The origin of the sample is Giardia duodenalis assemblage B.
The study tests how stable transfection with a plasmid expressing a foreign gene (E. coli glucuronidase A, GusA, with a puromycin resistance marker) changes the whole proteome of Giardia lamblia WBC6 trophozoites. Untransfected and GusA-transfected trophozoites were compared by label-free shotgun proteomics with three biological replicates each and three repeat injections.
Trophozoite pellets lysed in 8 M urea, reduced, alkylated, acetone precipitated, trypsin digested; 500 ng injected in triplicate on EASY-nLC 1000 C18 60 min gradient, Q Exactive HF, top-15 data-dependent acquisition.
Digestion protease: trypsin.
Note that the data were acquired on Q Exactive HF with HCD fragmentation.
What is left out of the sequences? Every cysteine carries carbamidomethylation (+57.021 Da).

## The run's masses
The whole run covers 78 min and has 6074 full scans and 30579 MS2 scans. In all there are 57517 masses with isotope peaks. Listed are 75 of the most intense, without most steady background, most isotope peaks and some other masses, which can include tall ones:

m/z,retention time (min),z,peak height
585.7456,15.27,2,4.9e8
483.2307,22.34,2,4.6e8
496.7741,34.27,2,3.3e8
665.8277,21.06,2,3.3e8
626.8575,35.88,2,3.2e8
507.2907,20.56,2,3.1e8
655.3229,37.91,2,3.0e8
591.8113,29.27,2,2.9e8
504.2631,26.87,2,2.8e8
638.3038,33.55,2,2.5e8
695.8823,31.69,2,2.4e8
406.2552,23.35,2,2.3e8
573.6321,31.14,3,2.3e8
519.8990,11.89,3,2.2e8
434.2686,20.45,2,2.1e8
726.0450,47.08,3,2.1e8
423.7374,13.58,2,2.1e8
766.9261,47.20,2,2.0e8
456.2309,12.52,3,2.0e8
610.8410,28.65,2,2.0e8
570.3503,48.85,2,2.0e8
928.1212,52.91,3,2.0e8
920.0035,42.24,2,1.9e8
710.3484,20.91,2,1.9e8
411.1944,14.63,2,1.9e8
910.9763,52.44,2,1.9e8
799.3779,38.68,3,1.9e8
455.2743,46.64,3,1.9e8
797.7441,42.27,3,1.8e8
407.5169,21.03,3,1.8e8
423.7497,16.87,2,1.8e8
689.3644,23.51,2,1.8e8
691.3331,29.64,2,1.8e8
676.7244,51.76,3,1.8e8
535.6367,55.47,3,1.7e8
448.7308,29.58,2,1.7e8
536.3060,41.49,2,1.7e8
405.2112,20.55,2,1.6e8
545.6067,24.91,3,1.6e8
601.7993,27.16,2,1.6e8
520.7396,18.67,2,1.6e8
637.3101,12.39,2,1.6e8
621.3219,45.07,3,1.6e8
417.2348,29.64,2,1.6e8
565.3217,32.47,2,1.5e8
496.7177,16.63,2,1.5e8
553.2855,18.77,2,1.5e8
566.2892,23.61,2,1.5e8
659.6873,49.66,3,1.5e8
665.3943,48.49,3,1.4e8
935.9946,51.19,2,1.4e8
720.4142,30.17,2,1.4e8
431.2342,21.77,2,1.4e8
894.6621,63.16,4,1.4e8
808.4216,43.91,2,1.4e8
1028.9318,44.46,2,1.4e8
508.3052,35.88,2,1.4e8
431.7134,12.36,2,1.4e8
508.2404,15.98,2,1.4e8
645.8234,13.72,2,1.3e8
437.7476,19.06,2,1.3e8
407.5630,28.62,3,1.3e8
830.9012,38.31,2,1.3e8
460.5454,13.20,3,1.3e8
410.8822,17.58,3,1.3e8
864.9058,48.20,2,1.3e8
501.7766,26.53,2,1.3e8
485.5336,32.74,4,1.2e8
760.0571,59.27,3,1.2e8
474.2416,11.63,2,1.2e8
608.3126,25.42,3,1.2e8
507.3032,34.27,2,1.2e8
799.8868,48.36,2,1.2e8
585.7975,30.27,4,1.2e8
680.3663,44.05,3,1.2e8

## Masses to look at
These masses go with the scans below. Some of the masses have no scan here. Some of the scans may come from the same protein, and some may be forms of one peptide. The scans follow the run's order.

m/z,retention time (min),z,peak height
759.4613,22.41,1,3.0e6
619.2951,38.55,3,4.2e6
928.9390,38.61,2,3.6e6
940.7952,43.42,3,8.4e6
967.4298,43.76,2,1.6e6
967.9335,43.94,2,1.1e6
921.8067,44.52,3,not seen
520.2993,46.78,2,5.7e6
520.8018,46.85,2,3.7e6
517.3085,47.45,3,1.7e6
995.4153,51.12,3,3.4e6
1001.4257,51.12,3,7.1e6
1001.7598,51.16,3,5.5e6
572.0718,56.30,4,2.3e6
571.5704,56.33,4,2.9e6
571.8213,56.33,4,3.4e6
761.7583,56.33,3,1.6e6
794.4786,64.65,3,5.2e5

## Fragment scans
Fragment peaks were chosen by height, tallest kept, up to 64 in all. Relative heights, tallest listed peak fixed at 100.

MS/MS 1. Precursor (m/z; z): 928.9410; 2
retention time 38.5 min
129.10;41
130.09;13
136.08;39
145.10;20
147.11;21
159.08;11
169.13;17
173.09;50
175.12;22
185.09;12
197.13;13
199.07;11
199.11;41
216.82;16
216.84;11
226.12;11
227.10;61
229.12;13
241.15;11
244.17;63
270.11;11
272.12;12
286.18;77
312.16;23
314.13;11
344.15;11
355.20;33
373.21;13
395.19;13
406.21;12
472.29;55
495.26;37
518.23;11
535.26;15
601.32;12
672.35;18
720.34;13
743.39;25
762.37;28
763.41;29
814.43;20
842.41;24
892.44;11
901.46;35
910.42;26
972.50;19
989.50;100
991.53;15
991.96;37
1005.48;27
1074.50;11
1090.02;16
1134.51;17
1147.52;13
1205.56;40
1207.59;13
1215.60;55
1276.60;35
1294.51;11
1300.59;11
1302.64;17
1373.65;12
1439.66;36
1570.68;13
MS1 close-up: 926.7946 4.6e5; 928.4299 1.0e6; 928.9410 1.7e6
Likeliest peptide: TALMYAAEYGHLECVK isolated at M+1 - very high, 99%
Peak assignments: 147.11 is y1, 406.21 is y3, 535.26 is y4, 842.41 is y7, 1005.48 is y8, 1134.51 is y9, 1205.56 is y10, 1276.60 is y11, 1439.66 is y12, 720.34 is y12^2, 1570.68 is y13, 173.09 is b2, 286.18 is b3, 129.10 is y1-18, 130.09 is y1-17, 518.23 is y4-17, 145.10 is a2, 272.12 is int(AAE), 136.08 is immonium Y

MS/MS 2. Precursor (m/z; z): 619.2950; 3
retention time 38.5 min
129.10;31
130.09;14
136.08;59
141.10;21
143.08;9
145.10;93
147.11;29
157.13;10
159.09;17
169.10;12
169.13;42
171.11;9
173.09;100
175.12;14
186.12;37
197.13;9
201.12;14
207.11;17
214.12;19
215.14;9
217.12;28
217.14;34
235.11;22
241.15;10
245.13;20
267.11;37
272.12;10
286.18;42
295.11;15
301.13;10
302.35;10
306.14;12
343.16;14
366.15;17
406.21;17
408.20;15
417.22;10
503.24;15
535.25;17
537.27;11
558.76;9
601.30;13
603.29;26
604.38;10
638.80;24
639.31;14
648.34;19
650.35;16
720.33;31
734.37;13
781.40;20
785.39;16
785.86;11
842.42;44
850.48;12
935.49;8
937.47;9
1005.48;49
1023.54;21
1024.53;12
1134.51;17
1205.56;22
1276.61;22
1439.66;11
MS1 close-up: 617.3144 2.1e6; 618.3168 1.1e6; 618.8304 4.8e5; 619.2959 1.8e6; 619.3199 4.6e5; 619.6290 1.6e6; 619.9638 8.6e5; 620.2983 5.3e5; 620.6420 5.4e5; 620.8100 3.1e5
Likeliest peptide: TALMYAAEYGHLECVK - very high, 99%
Peak assignments: 147.11 is y1, 406.21 is y3, 535.25 is y4, 648.34 is y5, 785.39 is y6, 842.42 is y7, 1005.48 is y8, 503.24 is y8^2, 1134.51 is y9, 1205.56 is y10, 603.29 is y10^2, 1276.61 is y11, 638.80 is y11^2, 1439.66 is y12, 720.33 is y12^2, 785.86 is y13^2, 173.09 is b2, 286.18 is b3, 417.22 is b4, 129.10 is y1-18, 130.09 is y1-17, 558.76 is y9-18^2, 145.10 is a2, 143.08 is int(AA), 207.11 is int(YA-28), 217.14 is int(LM-28), 235.11 is int(YA), 245.13 is int(LM), 267.11 is int(MY-28), 272.12 is int(AAE), 295.11 is int(MY), 306.14 is int(YAA), 366.15 is int(MYA), 408.20 is int(LMY), 136.08 is immonium Y

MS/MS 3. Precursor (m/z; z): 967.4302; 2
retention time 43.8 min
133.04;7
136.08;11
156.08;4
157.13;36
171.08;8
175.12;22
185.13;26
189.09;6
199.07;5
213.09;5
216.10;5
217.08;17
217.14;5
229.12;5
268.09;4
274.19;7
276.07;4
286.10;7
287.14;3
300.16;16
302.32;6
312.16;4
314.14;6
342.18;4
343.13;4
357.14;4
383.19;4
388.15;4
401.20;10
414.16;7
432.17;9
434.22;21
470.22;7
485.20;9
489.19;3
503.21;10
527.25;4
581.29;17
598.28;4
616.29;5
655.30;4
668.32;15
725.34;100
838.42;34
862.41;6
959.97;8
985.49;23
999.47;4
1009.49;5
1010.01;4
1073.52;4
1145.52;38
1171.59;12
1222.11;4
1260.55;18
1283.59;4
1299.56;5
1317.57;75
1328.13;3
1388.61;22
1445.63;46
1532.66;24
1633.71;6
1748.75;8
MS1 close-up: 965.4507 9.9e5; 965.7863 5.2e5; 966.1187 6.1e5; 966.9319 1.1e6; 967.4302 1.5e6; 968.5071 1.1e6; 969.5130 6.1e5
Likeliest peptide: AIDTSGAGDCFIGSFCVR isolated at M+1 - very high, 99%
From: Ribokinase (QR46_1820, A0A132NVV6)
Peak assignments: 175.12 is y1, 274.19 is y2, 434.22 is y3, 581.29 is y4, 668.32 is y5, 725.34 is y6, 838.42 is y7, 985.49 is y8, 1145.52 is y9, 1260.55 is y10, 1317.57 is y11, 1388.61 is y12, 1445.63 is y13, 1532.66 is y14, 1633.71 is y15, 1748.75 is y16, 185.13 is b2, 300.16 is b3, 401.20 is b4, 616.29 is b7, 1299.56 is y11-18, 383.19 is b4-18, 470.22 is b5-18, 527.25 is b6-18, 598.28 is b7-18, 655.30 is b8-18, 157.13 is a2, 171.08 is int(TS-18), 189.09 is int(TS), 199.07 is int(DT-18), 216.10 is int(SGA), 217.08 is int(DT), 229.12 is int(ID), 276.07 is int(DC), 133.04 is immonium C(cam)

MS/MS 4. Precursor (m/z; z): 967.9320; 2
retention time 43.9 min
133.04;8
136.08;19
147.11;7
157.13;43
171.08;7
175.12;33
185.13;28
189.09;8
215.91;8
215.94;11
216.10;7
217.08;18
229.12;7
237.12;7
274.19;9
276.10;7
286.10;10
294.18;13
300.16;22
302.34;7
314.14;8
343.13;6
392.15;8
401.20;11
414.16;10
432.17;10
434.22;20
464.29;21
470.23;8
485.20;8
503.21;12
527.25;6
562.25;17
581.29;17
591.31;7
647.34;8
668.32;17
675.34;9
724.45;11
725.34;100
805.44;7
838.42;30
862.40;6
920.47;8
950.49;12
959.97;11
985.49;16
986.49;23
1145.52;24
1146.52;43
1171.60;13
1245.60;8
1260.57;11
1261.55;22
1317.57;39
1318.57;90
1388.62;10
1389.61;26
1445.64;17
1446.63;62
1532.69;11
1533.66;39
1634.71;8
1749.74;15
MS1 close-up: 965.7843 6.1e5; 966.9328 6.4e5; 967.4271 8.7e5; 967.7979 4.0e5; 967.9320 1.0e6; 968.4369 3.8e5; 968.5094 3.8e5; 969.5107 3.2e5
Likeliest peptide: AIDTSGAGDCFIGSFCVR isolated at M+2 - very high, 99%
From: Ribokinase (QR46_1820, A0A132NVV6)
Peak assignments: 175.12 is y1, 274.19 is y2, 434.22 is y3, 581.29 is y4, 668.32 is y5, 725.34 is y6, 838.42 is y7, 985.49 is y8, 1145.52 is y9, 1317.57 is y11, 1388.62 is y12, 1445.64 is y13, 185.13 is b2, 300.16 is b3, 401.20 is b4, 470.23 is b5-18, 527.25 is b6-18, 157.13 is a2, 171.08 is int(TS-18), 189.09 is int(TS), 216.10 is int(SGA), 217.08 is int(DT), 229.12 is int(ID), 133.04 is immonium C(cam), 986.49 is y8 isotope, 1146.52 is y9 isotope, 1318.57 is y11 isotope, 1389.61 is y12 isotope, 1446.63 is y13 isotope

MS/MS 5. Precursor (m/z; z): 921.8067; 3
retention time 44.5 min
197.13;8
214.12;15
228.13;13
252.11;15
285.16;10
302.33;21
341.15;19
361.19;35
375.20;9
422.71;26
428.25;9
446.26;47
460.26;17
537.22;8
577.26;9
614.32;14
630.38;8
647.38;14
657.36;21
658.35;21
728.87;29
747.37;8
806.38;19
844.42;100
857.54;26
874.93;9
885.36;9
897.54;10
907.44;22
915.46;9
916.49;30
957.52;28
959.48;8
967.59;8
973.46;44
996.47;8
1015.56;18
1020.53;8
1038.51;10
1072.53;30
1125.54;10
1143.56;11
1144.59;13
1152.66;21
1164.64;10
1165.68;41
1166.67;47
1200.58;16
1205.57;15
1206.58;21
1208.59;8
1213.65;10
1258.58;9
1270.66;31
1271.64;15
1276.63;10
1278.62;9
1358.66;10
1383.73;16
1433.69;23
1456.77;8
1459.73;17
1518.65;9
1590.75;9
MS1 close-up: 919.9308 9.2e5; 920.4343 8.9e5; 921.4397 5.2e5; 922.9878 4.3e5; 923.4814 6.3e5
Likeliest peptide: VKELEALLAGGAPAGDAGAVEPGLSDAER - high, 90%
Peak assignments: 375.20 is y3, 577.26 is y5, 747.37 is y7, 844.42 is y8, 422.71 is y8^2, 973.46 is y9, 1072.53 is y10, 1143.56 is y11, 1200.58 is y12, 1271.64 is y13, 806.38 is y17^2, 967.59 is b9, 1152.66 is b12, 1125.54 is y11-18, 1038.51 is y23-18^2, 228.13 is int(GAV), 341.15 is int(PAGD)

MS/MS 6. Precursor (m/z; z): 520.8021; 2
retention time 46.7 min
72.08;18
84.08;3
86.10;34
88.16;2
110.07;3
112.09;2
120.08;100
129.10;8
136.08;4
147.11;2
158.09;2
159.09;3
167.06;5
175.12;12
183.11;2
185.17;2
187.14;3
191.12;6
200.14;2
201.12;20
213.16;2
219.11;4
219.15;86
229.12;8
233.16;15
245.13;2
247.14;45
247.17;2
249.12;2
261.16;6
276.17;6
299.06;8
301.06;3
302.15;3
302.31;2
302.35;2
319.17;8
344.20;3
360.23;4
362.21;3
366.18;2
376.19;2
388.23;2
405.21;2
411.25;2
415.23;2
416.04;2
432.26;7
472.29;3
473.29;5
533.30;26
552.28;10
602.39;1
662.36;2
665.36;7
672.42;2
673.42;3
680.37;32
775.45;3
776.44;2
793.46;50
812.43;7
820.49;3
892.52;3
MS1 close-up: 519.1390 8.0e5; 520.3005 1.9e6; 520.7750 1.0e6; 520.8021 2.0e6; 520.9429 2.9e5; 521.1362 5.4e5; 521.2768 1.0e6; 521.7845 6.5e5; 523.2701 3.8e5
Likeliest peptide: FVLFTLGSR isolated at M+1 - very high, 99%
From: Ribokinase (QR46_1820, A0A132NVV6)
Peak assignments: 175.12 is y1, 319.17 is y3, 432.26 is y4, 533.30 is y5, 680.37 is y6, 793.46 is y7, 892.52 is y8, 247.14 is b2, 360.23 is b3, 158.09 is y1-17, 245.13 is y2-17, 302.15 is y3-17, 415.23 is y4-17, 662.36 is y6-18, 775.45 is y7-18, 388.23 is y7-18^2, 219.15 is a2, 185.17 is int(VL-28), 213.16 is int(VL), 233.16 is int(LF-28), 249.12 is int(FT), 261.16 is int(LF), 344.20 is int(LFT-18), 362.21 is int(LFT), 72.08 is immonium V, 86.10 is immonium L/I, 112.09 is immonium R-17, 120.08 is immonium F

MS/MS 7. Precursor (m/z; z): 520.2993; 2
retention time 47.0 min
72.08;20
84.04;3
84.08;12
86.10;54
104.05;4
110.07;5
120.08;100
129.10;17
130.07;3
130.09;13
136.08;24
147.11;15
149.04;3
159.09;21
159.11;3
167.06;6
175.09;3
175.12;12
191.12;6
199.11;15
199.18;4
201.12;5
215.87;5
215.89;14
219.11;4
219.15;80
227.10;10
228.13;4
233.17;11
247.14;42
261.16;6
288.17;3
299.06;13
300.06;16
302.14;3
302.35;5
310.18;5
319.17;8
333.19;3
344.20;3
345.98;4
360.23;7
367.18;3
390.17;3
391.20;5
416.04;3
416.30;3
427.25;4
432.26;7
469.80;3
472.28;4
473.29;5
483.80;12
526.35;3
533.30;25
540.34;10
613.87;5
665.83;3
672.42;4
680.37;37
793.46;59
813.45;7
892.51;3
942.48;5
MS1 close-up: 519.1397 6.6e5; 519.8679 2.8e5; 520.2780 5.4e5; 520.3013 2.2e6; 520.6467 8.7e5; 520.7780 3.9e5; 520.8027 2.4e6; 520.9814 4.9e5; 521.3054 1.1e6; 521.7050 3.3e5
Likeliest peptide: FVLFTLGSR - very high, 99%
From: Ribokinase (QR46_1820, A0A132NVV6)
Peak assignments: 175.12 is y1, 319.17 is y3, 432.26 is y4, 533.30 is y5, 680.37 is y6, 793.46 is y7, 247.14 is b2, 360.23 is b3, 302.14 is y3-17, 219.15 is a2, 233.17 is int(LF-28), 261.16 is int(LF), 72.08 is immonium V, 86.10 is immonium L/I, 120.08 is immonium F

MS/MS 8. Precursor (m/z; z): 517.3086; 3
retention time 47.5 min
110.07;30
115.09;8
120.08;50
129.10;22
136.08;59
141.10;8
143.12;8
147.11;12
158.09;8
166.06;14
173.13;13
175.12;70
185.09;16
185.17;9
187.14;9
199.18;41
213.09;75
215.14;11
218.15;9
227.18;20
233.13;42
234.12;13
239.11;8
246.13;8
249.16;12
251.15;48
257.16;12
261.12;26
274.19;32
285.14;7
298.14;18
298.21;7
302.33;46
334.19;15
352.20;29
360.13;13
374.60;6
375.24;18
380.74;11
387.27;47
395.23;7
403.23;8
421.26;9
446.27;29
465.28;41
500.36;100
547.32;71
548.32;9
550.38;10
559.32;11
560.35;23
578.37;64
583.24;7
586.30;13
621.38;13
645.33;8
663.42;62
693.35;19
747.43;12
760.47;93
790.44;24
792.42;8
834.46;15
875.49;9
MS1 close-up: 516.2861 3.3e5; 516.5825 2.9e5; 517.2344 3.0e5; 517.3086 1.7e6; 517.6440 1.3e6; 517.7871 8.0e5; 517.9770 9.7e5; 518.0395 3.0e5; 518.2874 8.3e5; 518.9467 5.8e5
Likeliest peptide: IHTLLPDPYLIVR - very high, 99%
From: Radial spoke head protein 9 homolog (QR46_0652, A0A132NZ40)
Peak assignments: 175.12 is y1, 274.19 is y2, 387.27 is y3, 500.36 is y4, 663.42 is y5, 760.47 is y6, 380.74 is y6^2, 875.49 is y7, 251.15 is b2, 352.20 is b3, 465.28 is b4, 578.37 is b5, 790.44 is b7, 158.09 is y1-17, 257.16 is y2-17, 334.19 is b3-18, 560.35 is b5-18, 185.09 is int(PD-28), 187.14 is int(TL-28), 199.18 is int(LL-28), 213.09 is int(PD), 215.14 is int(TL), 227.18 is int(LL), 233.13 is int(PY-28), 239.11 is int(HT), 261.12 is int(PY), 110.07 is immonium H, 136.08 is immonium Y

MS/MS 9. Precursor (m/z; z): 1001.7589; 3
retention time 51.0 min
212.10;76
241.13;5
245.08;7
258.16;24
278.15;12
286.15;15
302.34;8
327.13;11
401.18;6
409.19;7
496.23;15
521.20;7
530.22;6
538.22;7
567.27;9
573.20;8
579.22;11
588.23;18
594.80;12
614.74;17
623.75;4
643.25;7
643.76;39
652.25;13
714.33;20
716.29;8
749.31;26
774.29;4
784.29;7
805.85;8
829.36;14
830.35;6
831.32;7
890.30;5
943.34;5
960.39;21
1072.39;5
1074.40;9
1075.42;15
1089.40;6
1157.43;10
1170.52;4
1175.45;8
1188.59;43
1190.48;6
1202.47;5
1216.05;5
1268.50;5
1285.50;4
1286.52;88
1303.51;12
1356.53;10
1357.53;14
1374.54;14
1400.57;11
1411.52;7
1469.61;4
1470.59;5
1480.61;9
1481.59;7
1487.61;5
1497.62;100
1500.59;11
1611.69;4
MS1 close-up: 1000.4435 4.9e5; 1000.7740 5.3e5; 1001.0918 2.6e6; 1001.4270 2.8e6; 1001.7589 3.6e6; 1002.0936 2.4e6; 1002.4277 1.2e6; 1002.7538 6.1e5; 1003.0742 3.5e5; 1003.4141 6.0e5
Likeliest peptide: WVDEGEDENTAGALP[Oxidation]NPNDMDFASMMK isolated at M+3 - high, 90%
Peak assignments: 278.15 is y2, 409.19 is y3, 496.23 is y4, 567.27 is y5, 714.33 is y6, 829.36 is y7, 960.39 is y8, 1075.42 is y9, 538.22 is y9^2, 1286.52 is y11, 643.76 is y11^2, 1400.57 is y12, 286.15 is b2, 401.18 is b3, 530.22 is b4, 716.29 is b6, 831.32 is b7, 1074.40 is b9, 1175.45 is b10, 1303.51 is b12, 1374.54 is b13, 1487.61 is b14, 1268.50 is y11-18, 1157.43 is b10-18, 1285.50 is b12-18, 1356.53 is b13-18, 1357.53 is b13-17, 1469.61 is b14-18, 1470.59 is b14-17, 258.16 is a2, 212.10 is int(NP), 245.08 is int(DE), 327.13 is int(PND), 573.20 is int(PNDMD)

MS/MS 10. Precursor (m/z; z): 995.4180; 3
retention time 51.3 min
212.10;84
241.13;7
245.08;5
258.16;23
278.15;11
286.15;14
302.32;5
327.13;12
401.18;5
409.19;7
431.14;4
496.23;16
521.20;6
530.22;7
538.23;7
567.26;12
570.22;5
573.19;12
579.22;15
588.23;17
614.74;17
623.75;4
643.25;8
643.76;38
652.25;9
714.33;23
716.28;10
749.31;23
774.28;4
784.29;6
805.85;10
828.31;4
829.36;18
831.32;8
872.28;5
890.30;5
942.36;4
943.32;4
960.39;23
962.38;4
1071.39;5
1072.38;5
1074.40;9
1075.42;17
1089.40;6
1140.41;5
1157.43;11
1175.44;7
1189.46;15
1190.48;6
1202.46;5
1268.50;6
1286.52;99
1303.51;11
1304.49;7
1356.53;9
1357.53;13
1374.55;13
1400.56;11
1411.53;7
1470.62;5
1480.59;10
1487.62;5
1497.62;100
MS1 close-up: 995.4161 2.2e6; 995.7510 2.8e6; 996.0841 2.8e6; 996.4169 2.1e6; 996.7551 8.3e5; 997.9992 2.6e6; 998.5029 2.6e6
Likeliest peptide: WVDEGEDENTAGALPNPNDMDFASMMK - very high, 99%
Peak assignments: 278.15 is y2, 409.19 is y3, 496.23 is y4, 567.26 is y5, 714.33 is y6, 829.36 is y7, 960.39 is y8, 1075.42 is y9, 1189.46 is y10, 1286.52 is y11, 643.76 is y11^2, 1400.56 is y12, 1497.62 is y13, 749.31 is y13^2, 805.85 is y14^2, 286.15 is b2, 401.18 is b3, 530.22 is b4, 716.28 is b6, 831.32 is b7, 1074.40 is b9, 1175.44 is b10, 1303.51 is b12, 1374.55 is b13, 1487.62 is b14, 1268.50 is y11-18, 1480.59 is y13-17, 1190.48 is y22-18^2, 942.36 is b8-18, 1157.43 is b10-18, 1356.53 is b13-18, 1357.53 is b13-17, 1470.62 is b14-17, 258.16 is a2, 212.10 is int(PN), 245.08 is int(DE), 327.13 is int(PND), 431.14 is int(DEGE), 538.23 is int(PNPND), 573.19 is int(PNDMD)

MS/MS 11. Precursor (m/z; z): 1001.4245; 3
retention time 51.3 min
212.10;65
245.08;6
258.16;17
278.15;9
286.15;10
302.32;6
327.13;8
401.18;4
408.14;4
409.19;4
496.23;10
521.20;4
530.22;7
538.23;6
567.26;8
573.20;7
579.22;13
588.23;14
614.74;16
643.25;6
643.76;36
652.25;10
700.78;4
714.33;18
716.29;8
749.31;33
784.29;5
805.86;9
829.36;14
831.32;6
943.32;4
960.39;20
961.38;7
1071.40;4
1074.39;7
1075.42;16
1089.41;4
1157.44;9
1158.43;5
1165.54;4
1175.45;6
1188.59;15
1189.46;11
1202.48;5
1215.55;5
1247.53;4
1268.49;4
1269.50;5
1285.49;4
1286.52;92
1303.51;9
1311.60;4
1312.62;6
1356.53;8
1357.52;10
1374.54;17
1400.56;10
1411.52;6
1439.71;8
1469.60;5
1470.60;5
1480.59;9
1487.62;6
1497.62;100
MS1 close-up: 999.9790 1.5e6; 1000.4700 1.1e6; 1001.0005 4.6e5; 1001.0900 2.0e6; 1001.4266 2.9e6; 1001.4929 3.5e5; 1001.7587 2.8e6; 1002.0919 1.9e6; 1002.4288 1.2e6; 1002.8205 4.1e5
Likeliest peptide: WVDEGEDENTAGALP[Oxidation]NPNDMDFASMMK isolated at M+2 - high, 90%
Peak assignments: 278.15 is y2, 409.19 is y3, 496.23 is y4, 567.26 is y5, 714.33 is y6, 829.36 is y7, 960.39 is y8, 1075.42 is y9, 1189.46 is y10, 1286.52 is y11, 643.76 is y11^2, 1400.56 is y12, 700.78 is y12^2, 286.15 is b2, 401.18 is b3, 530.22 is b4, 716.29 is b6, 831.32 is b7, 1074.39 is b9, 1175.45 is b10, 1303.51 is b12, 1374.54 is b13, 1487.62 is b14, 1268.49 is y11-18, 1269.50 is y11-17, 1157.44 is b10-18, 1158.43 is b10-17, 1285.49 is b12-18, 1356.53 is b13-18, 1357.52 is b13-17, 1469.60 is b14-18, 1470.60 is b14-17, 258.16 is a2, 212.10 is int(NP), 245.08 is int(DE), 327.13 is int(PND), 573.20 is int(PNDMD)

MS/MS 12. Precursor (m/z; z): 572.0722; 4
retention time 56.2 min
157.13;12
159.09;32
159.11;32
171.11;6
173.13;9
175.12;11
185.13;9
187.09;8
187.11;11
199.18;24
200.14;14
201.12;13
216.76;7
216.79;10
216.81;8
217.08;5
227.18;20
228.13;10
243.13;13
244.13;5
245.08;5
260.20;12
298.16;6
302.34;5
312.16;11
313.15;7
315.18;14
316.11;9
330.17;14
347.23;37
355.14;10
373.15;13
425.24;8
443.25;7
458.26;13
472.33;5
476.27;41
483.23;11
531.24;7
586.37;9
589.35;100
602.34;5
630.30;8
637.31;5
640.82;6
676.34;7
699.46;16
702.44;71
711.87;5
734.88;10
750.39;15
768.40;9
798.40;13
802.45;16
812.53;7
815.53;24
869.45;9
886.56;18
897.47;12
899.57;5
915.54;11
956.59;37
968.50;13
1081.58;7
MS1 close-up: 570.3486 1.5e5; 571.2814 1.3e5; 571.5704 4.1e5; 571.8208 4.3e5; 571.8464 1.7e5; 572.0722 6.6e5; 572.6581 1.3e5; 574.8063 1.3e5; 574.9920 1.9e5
Likeliest peptide: EGWKPGISKDEAVALLLESLK isolated at M+2 - high, 90%
Peak assignments: 260.20 is y2, 347.23 is y3, 476.27 is y4, 589.35 is y5, 702.44 is y6, 815.53 is y7, 886.56 is y8, 373.15 is b3, 768.40 is b7, 734.88 is b14^2, 458.26 is y4-18, 355.14 is b3-18, 637.31 is b6-18, 750.39 is b7-18, 640.82 is b12-18^2, 157.13 is int(AL-28), 171.11 is int(GI), 173.13 is int(IS-28), 185.13 is int(AL), 199.18 is int(LL-28), 201.12 is int(IS), 217.08 is int(ES), 227.18 is int(LL), 243.13 is int(LE), 244.13 is int(KD), 245.08 is int(DE), 312.16 is int(LES-18), 315.18 is int(WK), 316.11 is int(DEA), 330.17 is int(LES), 443.25 is int(LLES), 159.09 is immonium W

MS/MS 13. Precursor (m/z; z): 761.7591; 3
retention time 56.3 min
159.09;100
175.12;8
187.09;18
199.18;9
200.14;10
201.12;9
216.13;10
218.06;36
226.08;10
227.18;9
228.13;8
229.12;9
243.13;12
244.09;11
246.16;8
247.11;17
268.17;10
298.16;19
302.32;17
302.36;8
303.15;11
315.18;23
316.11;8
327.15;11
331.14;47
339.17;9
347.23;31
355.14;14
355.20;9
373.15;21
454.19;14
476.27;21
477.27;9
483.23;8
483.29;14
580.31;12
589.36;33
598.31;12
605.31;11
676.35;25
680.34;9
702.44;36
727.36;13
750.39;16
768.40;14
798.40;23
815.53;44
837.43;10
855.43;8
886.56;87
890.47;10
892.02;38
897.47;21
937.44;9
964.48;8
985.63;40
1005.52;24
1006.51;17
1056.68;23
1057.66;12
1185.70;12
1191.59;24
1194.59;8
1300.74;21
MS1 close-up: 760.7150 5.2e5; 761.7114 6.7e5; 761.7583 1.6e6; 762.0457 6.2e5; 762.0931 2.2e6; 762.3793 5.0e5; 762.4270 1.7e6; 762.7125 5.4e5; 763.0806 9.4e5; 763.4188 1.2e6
Likeliest peptide: EGWKPGISKDEAVALLLESLK - very high, 99%
Peak assignments: 347.23 is y3, 476.27 is y4, 589.36 is y5, 702.44 is y6, 815.53 is y7, 886.56 is y8, 985.63 is y9, 1056.68 is y10, 1185.70 is y11, 1300.74 is y12, 892.02 is y17^2, 373.15 is b3, 768.40 is b7, 855.43 is b8, 355.14 is b3-18, 483.23 is b4-18, 750.39 is b7-18, 837.43 is b8-18, 605.31 is b11-18^2, 199.18 is int(LL-28), 201.12 is int(IS), 216.13 is int(SK), 227.18 is int(LL), 243.13 is int(LE), 268.17 is int(PGI), 315.18 is int(WK), 316.11 is int(DEA), 355.20 is int(PGIS), 483.29 is int(PGISK), 159.09 is immonium W
Likely interfering peptide: CGLWDTIASELEK, 2+, precursor 761.37. Ions: 218.06 is b2, 331.14 is b3, 676.35 is y6, 1005.52 is y9, 1191.59 is y10

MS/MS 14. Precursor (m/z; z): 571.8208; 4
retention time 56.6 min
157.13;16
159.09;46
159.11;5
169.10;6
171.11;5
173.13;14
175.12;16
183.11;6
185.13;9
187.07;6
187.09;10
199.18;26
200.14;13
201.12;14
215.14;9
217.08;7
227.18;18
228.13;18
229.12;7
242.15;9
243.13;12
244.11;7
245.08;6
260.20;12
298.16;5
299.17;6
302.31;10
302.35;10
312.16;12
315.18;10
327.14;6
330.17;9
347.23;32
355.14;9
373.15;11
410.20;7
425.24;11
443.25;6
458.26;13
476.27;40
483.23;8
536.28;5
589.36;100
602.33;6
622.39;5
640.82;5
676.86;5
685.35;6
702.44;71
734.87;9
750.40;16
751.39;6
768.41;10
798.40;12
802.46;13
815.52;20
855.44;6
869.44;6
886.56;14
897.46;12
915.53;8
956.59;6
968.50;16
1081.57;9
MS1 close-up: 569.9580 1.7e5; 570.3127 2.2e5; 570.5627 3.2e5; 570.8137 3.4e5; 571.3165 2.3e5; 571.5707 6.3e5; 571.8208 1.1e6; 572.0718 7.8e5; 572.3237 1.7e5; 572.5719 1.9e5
Likeliest peptide: EGWKPGISKDEAVALLLESLK isolated at M+1 - very high, 99%
Peak assignments: 260.20 is y2, 347.23 is y3, 476.27 is y4, 589.36 is y5, 702.44 is y6, 815.52 is y7, 886.56 is y8, 187.07 is b2, 373.15 is b3, 768.41 is b7, 855.44 is b8, 734.87 is b14^2, 458.26 is y4-18, 355.14 is b3-18, 483.23 is b4-18, 750.40 is b7-18, 640.82 is b12-18^2, 157.13 is int(AL-28), 171.11 is int(GI), 173.13 is int(IS-28), 183.11 is int(IS-18), 185.13 is int(AL), 199.18 is int(LL-28), 201.12 is int(IS), 215.14 is int(LE-28), 217.08 is int(ES), 227.18 is int(LL), 242.15 is int(AVA), 243.13 is int(LE), 244.11 is int(GW), 245.08 is int(DE), 312.16 is int(LES-18), 315.18 is int(WK), 330.17 is int(LES), 159.09 is immonium W

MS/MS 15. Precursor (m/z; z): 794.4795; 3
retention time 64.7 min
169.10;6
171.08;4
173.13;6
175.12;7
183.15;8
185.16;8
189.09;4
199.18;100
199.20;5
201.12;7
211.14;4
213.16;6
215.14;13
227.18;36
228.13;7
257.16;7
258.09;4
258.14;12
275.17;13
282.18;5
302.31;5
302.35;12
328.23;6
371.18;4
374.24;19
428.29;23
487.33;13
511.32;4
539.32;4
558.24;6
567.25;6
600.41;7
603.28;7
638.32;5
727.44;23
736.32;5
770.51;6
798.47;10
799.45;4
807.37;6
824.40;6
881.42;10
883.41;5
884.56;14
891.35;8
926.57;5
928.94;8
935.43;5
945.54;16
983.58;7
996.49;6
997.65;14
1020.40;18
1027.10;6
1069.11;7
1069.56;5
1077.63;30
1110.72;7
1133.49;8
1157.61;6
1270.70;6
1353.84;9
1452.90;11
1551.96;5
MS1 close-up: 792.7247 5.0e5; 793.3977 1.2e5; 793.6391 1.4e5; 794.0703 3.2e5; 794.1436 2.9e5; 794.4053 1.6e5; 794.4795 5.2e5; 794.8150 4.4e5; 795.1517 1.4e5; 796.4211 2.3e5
Likeliest peptide: IITSNTQAVVDKIINGLLIVQK isolated at M+1 - very high, 99%
Peak assignments: 275.17 is y2, 374.24 is y3, 487.33 is y4, 600.41 is y5, 770.51 is y7, 884.56 is y8, 997.65 is y9, 1110.72 is y10, 1353.84 is y12, 1452.90 is y13, 1551.96 is y14, 926.57 is y17^2, 983.58 is y18^2, 1027.10 is y19^2, 1077.63 is y20^2, 227.18 is b2, 328.23 is b3, 1270.70 is b12, 257.16 is y2-18, 258.14 is y2-17, 1069.11 is y20-17^2, 199.18 is a2, 171.08 is int(TS-18), 185.16 is int(IV-28), 189.09 is int(TS), 213.16 is int(IV), 215.14 is int(IT), 228.13 is int(IN)

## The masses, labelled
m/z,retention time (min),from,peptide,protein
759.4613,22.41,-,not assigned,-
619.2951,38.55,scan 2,TALMYAAEYGHLECVK,-
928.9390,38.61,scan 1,TALMYAAEYGHLECVK isolated at M+1,-
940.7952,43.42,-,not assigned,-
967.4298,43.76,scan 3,AIDTSGAGDCFIGSFCVR isolated at M+1,Ribokinase (A0A132NVV6)
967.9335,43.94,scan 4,AIDTSGAGDCFIGSFCVR isolated at M+2,Ribokinase (A0A132NVV6)
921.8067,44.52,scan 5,VKELEALLAGGAPAGDAGAVEPGLSDAER,-
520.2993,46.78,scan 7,FVLFTLGSR,Ribokinase (A0A132NVV6)
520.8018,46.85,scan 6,FVLFTLGSR isolated at M+1,Ribokinase (A0A132NVV6)
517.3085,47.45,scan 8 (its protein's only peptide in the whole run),IHTLLPDPYLIVR,Radial spoke head protein 9 homolog (A0A132NZ40) (rests on one peptide)
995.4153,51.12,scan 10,WVDEGEDENTAGALPNPNDMDFASMMK,-
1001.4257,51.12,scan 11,WVDEGEDENTAGALP[Oxidation]NPNDMDFASMMK isolated at M+2,-
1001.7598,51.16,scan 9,WVDEGEDENTAGALP[Oxidation]NPNDMDFASMMK isolated at M+3,-
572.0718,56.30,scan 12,EGWKPGISKDEAVALLLESLK isolated at M+2,-
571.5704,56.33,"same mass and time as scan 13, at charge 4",EGWKPGISKDEAVALLLESLK,-
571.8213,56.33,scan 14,EGWKPGISKDEAVALLLESLK isolated at M+1,-
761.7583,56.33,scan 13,EGWKPGISKDEAVALLLESLK,-
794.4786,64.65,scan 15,IITSNTQAVVDKIINGLLIVQK isolated at M+1,-

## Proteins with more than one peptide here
- Scans 3, 4, 6 and 7: 2 peptides of Ribokinase (QR46_1820, A0A132NVV6). These scans cover residues 257-265 and 288-305 of its 366 residues.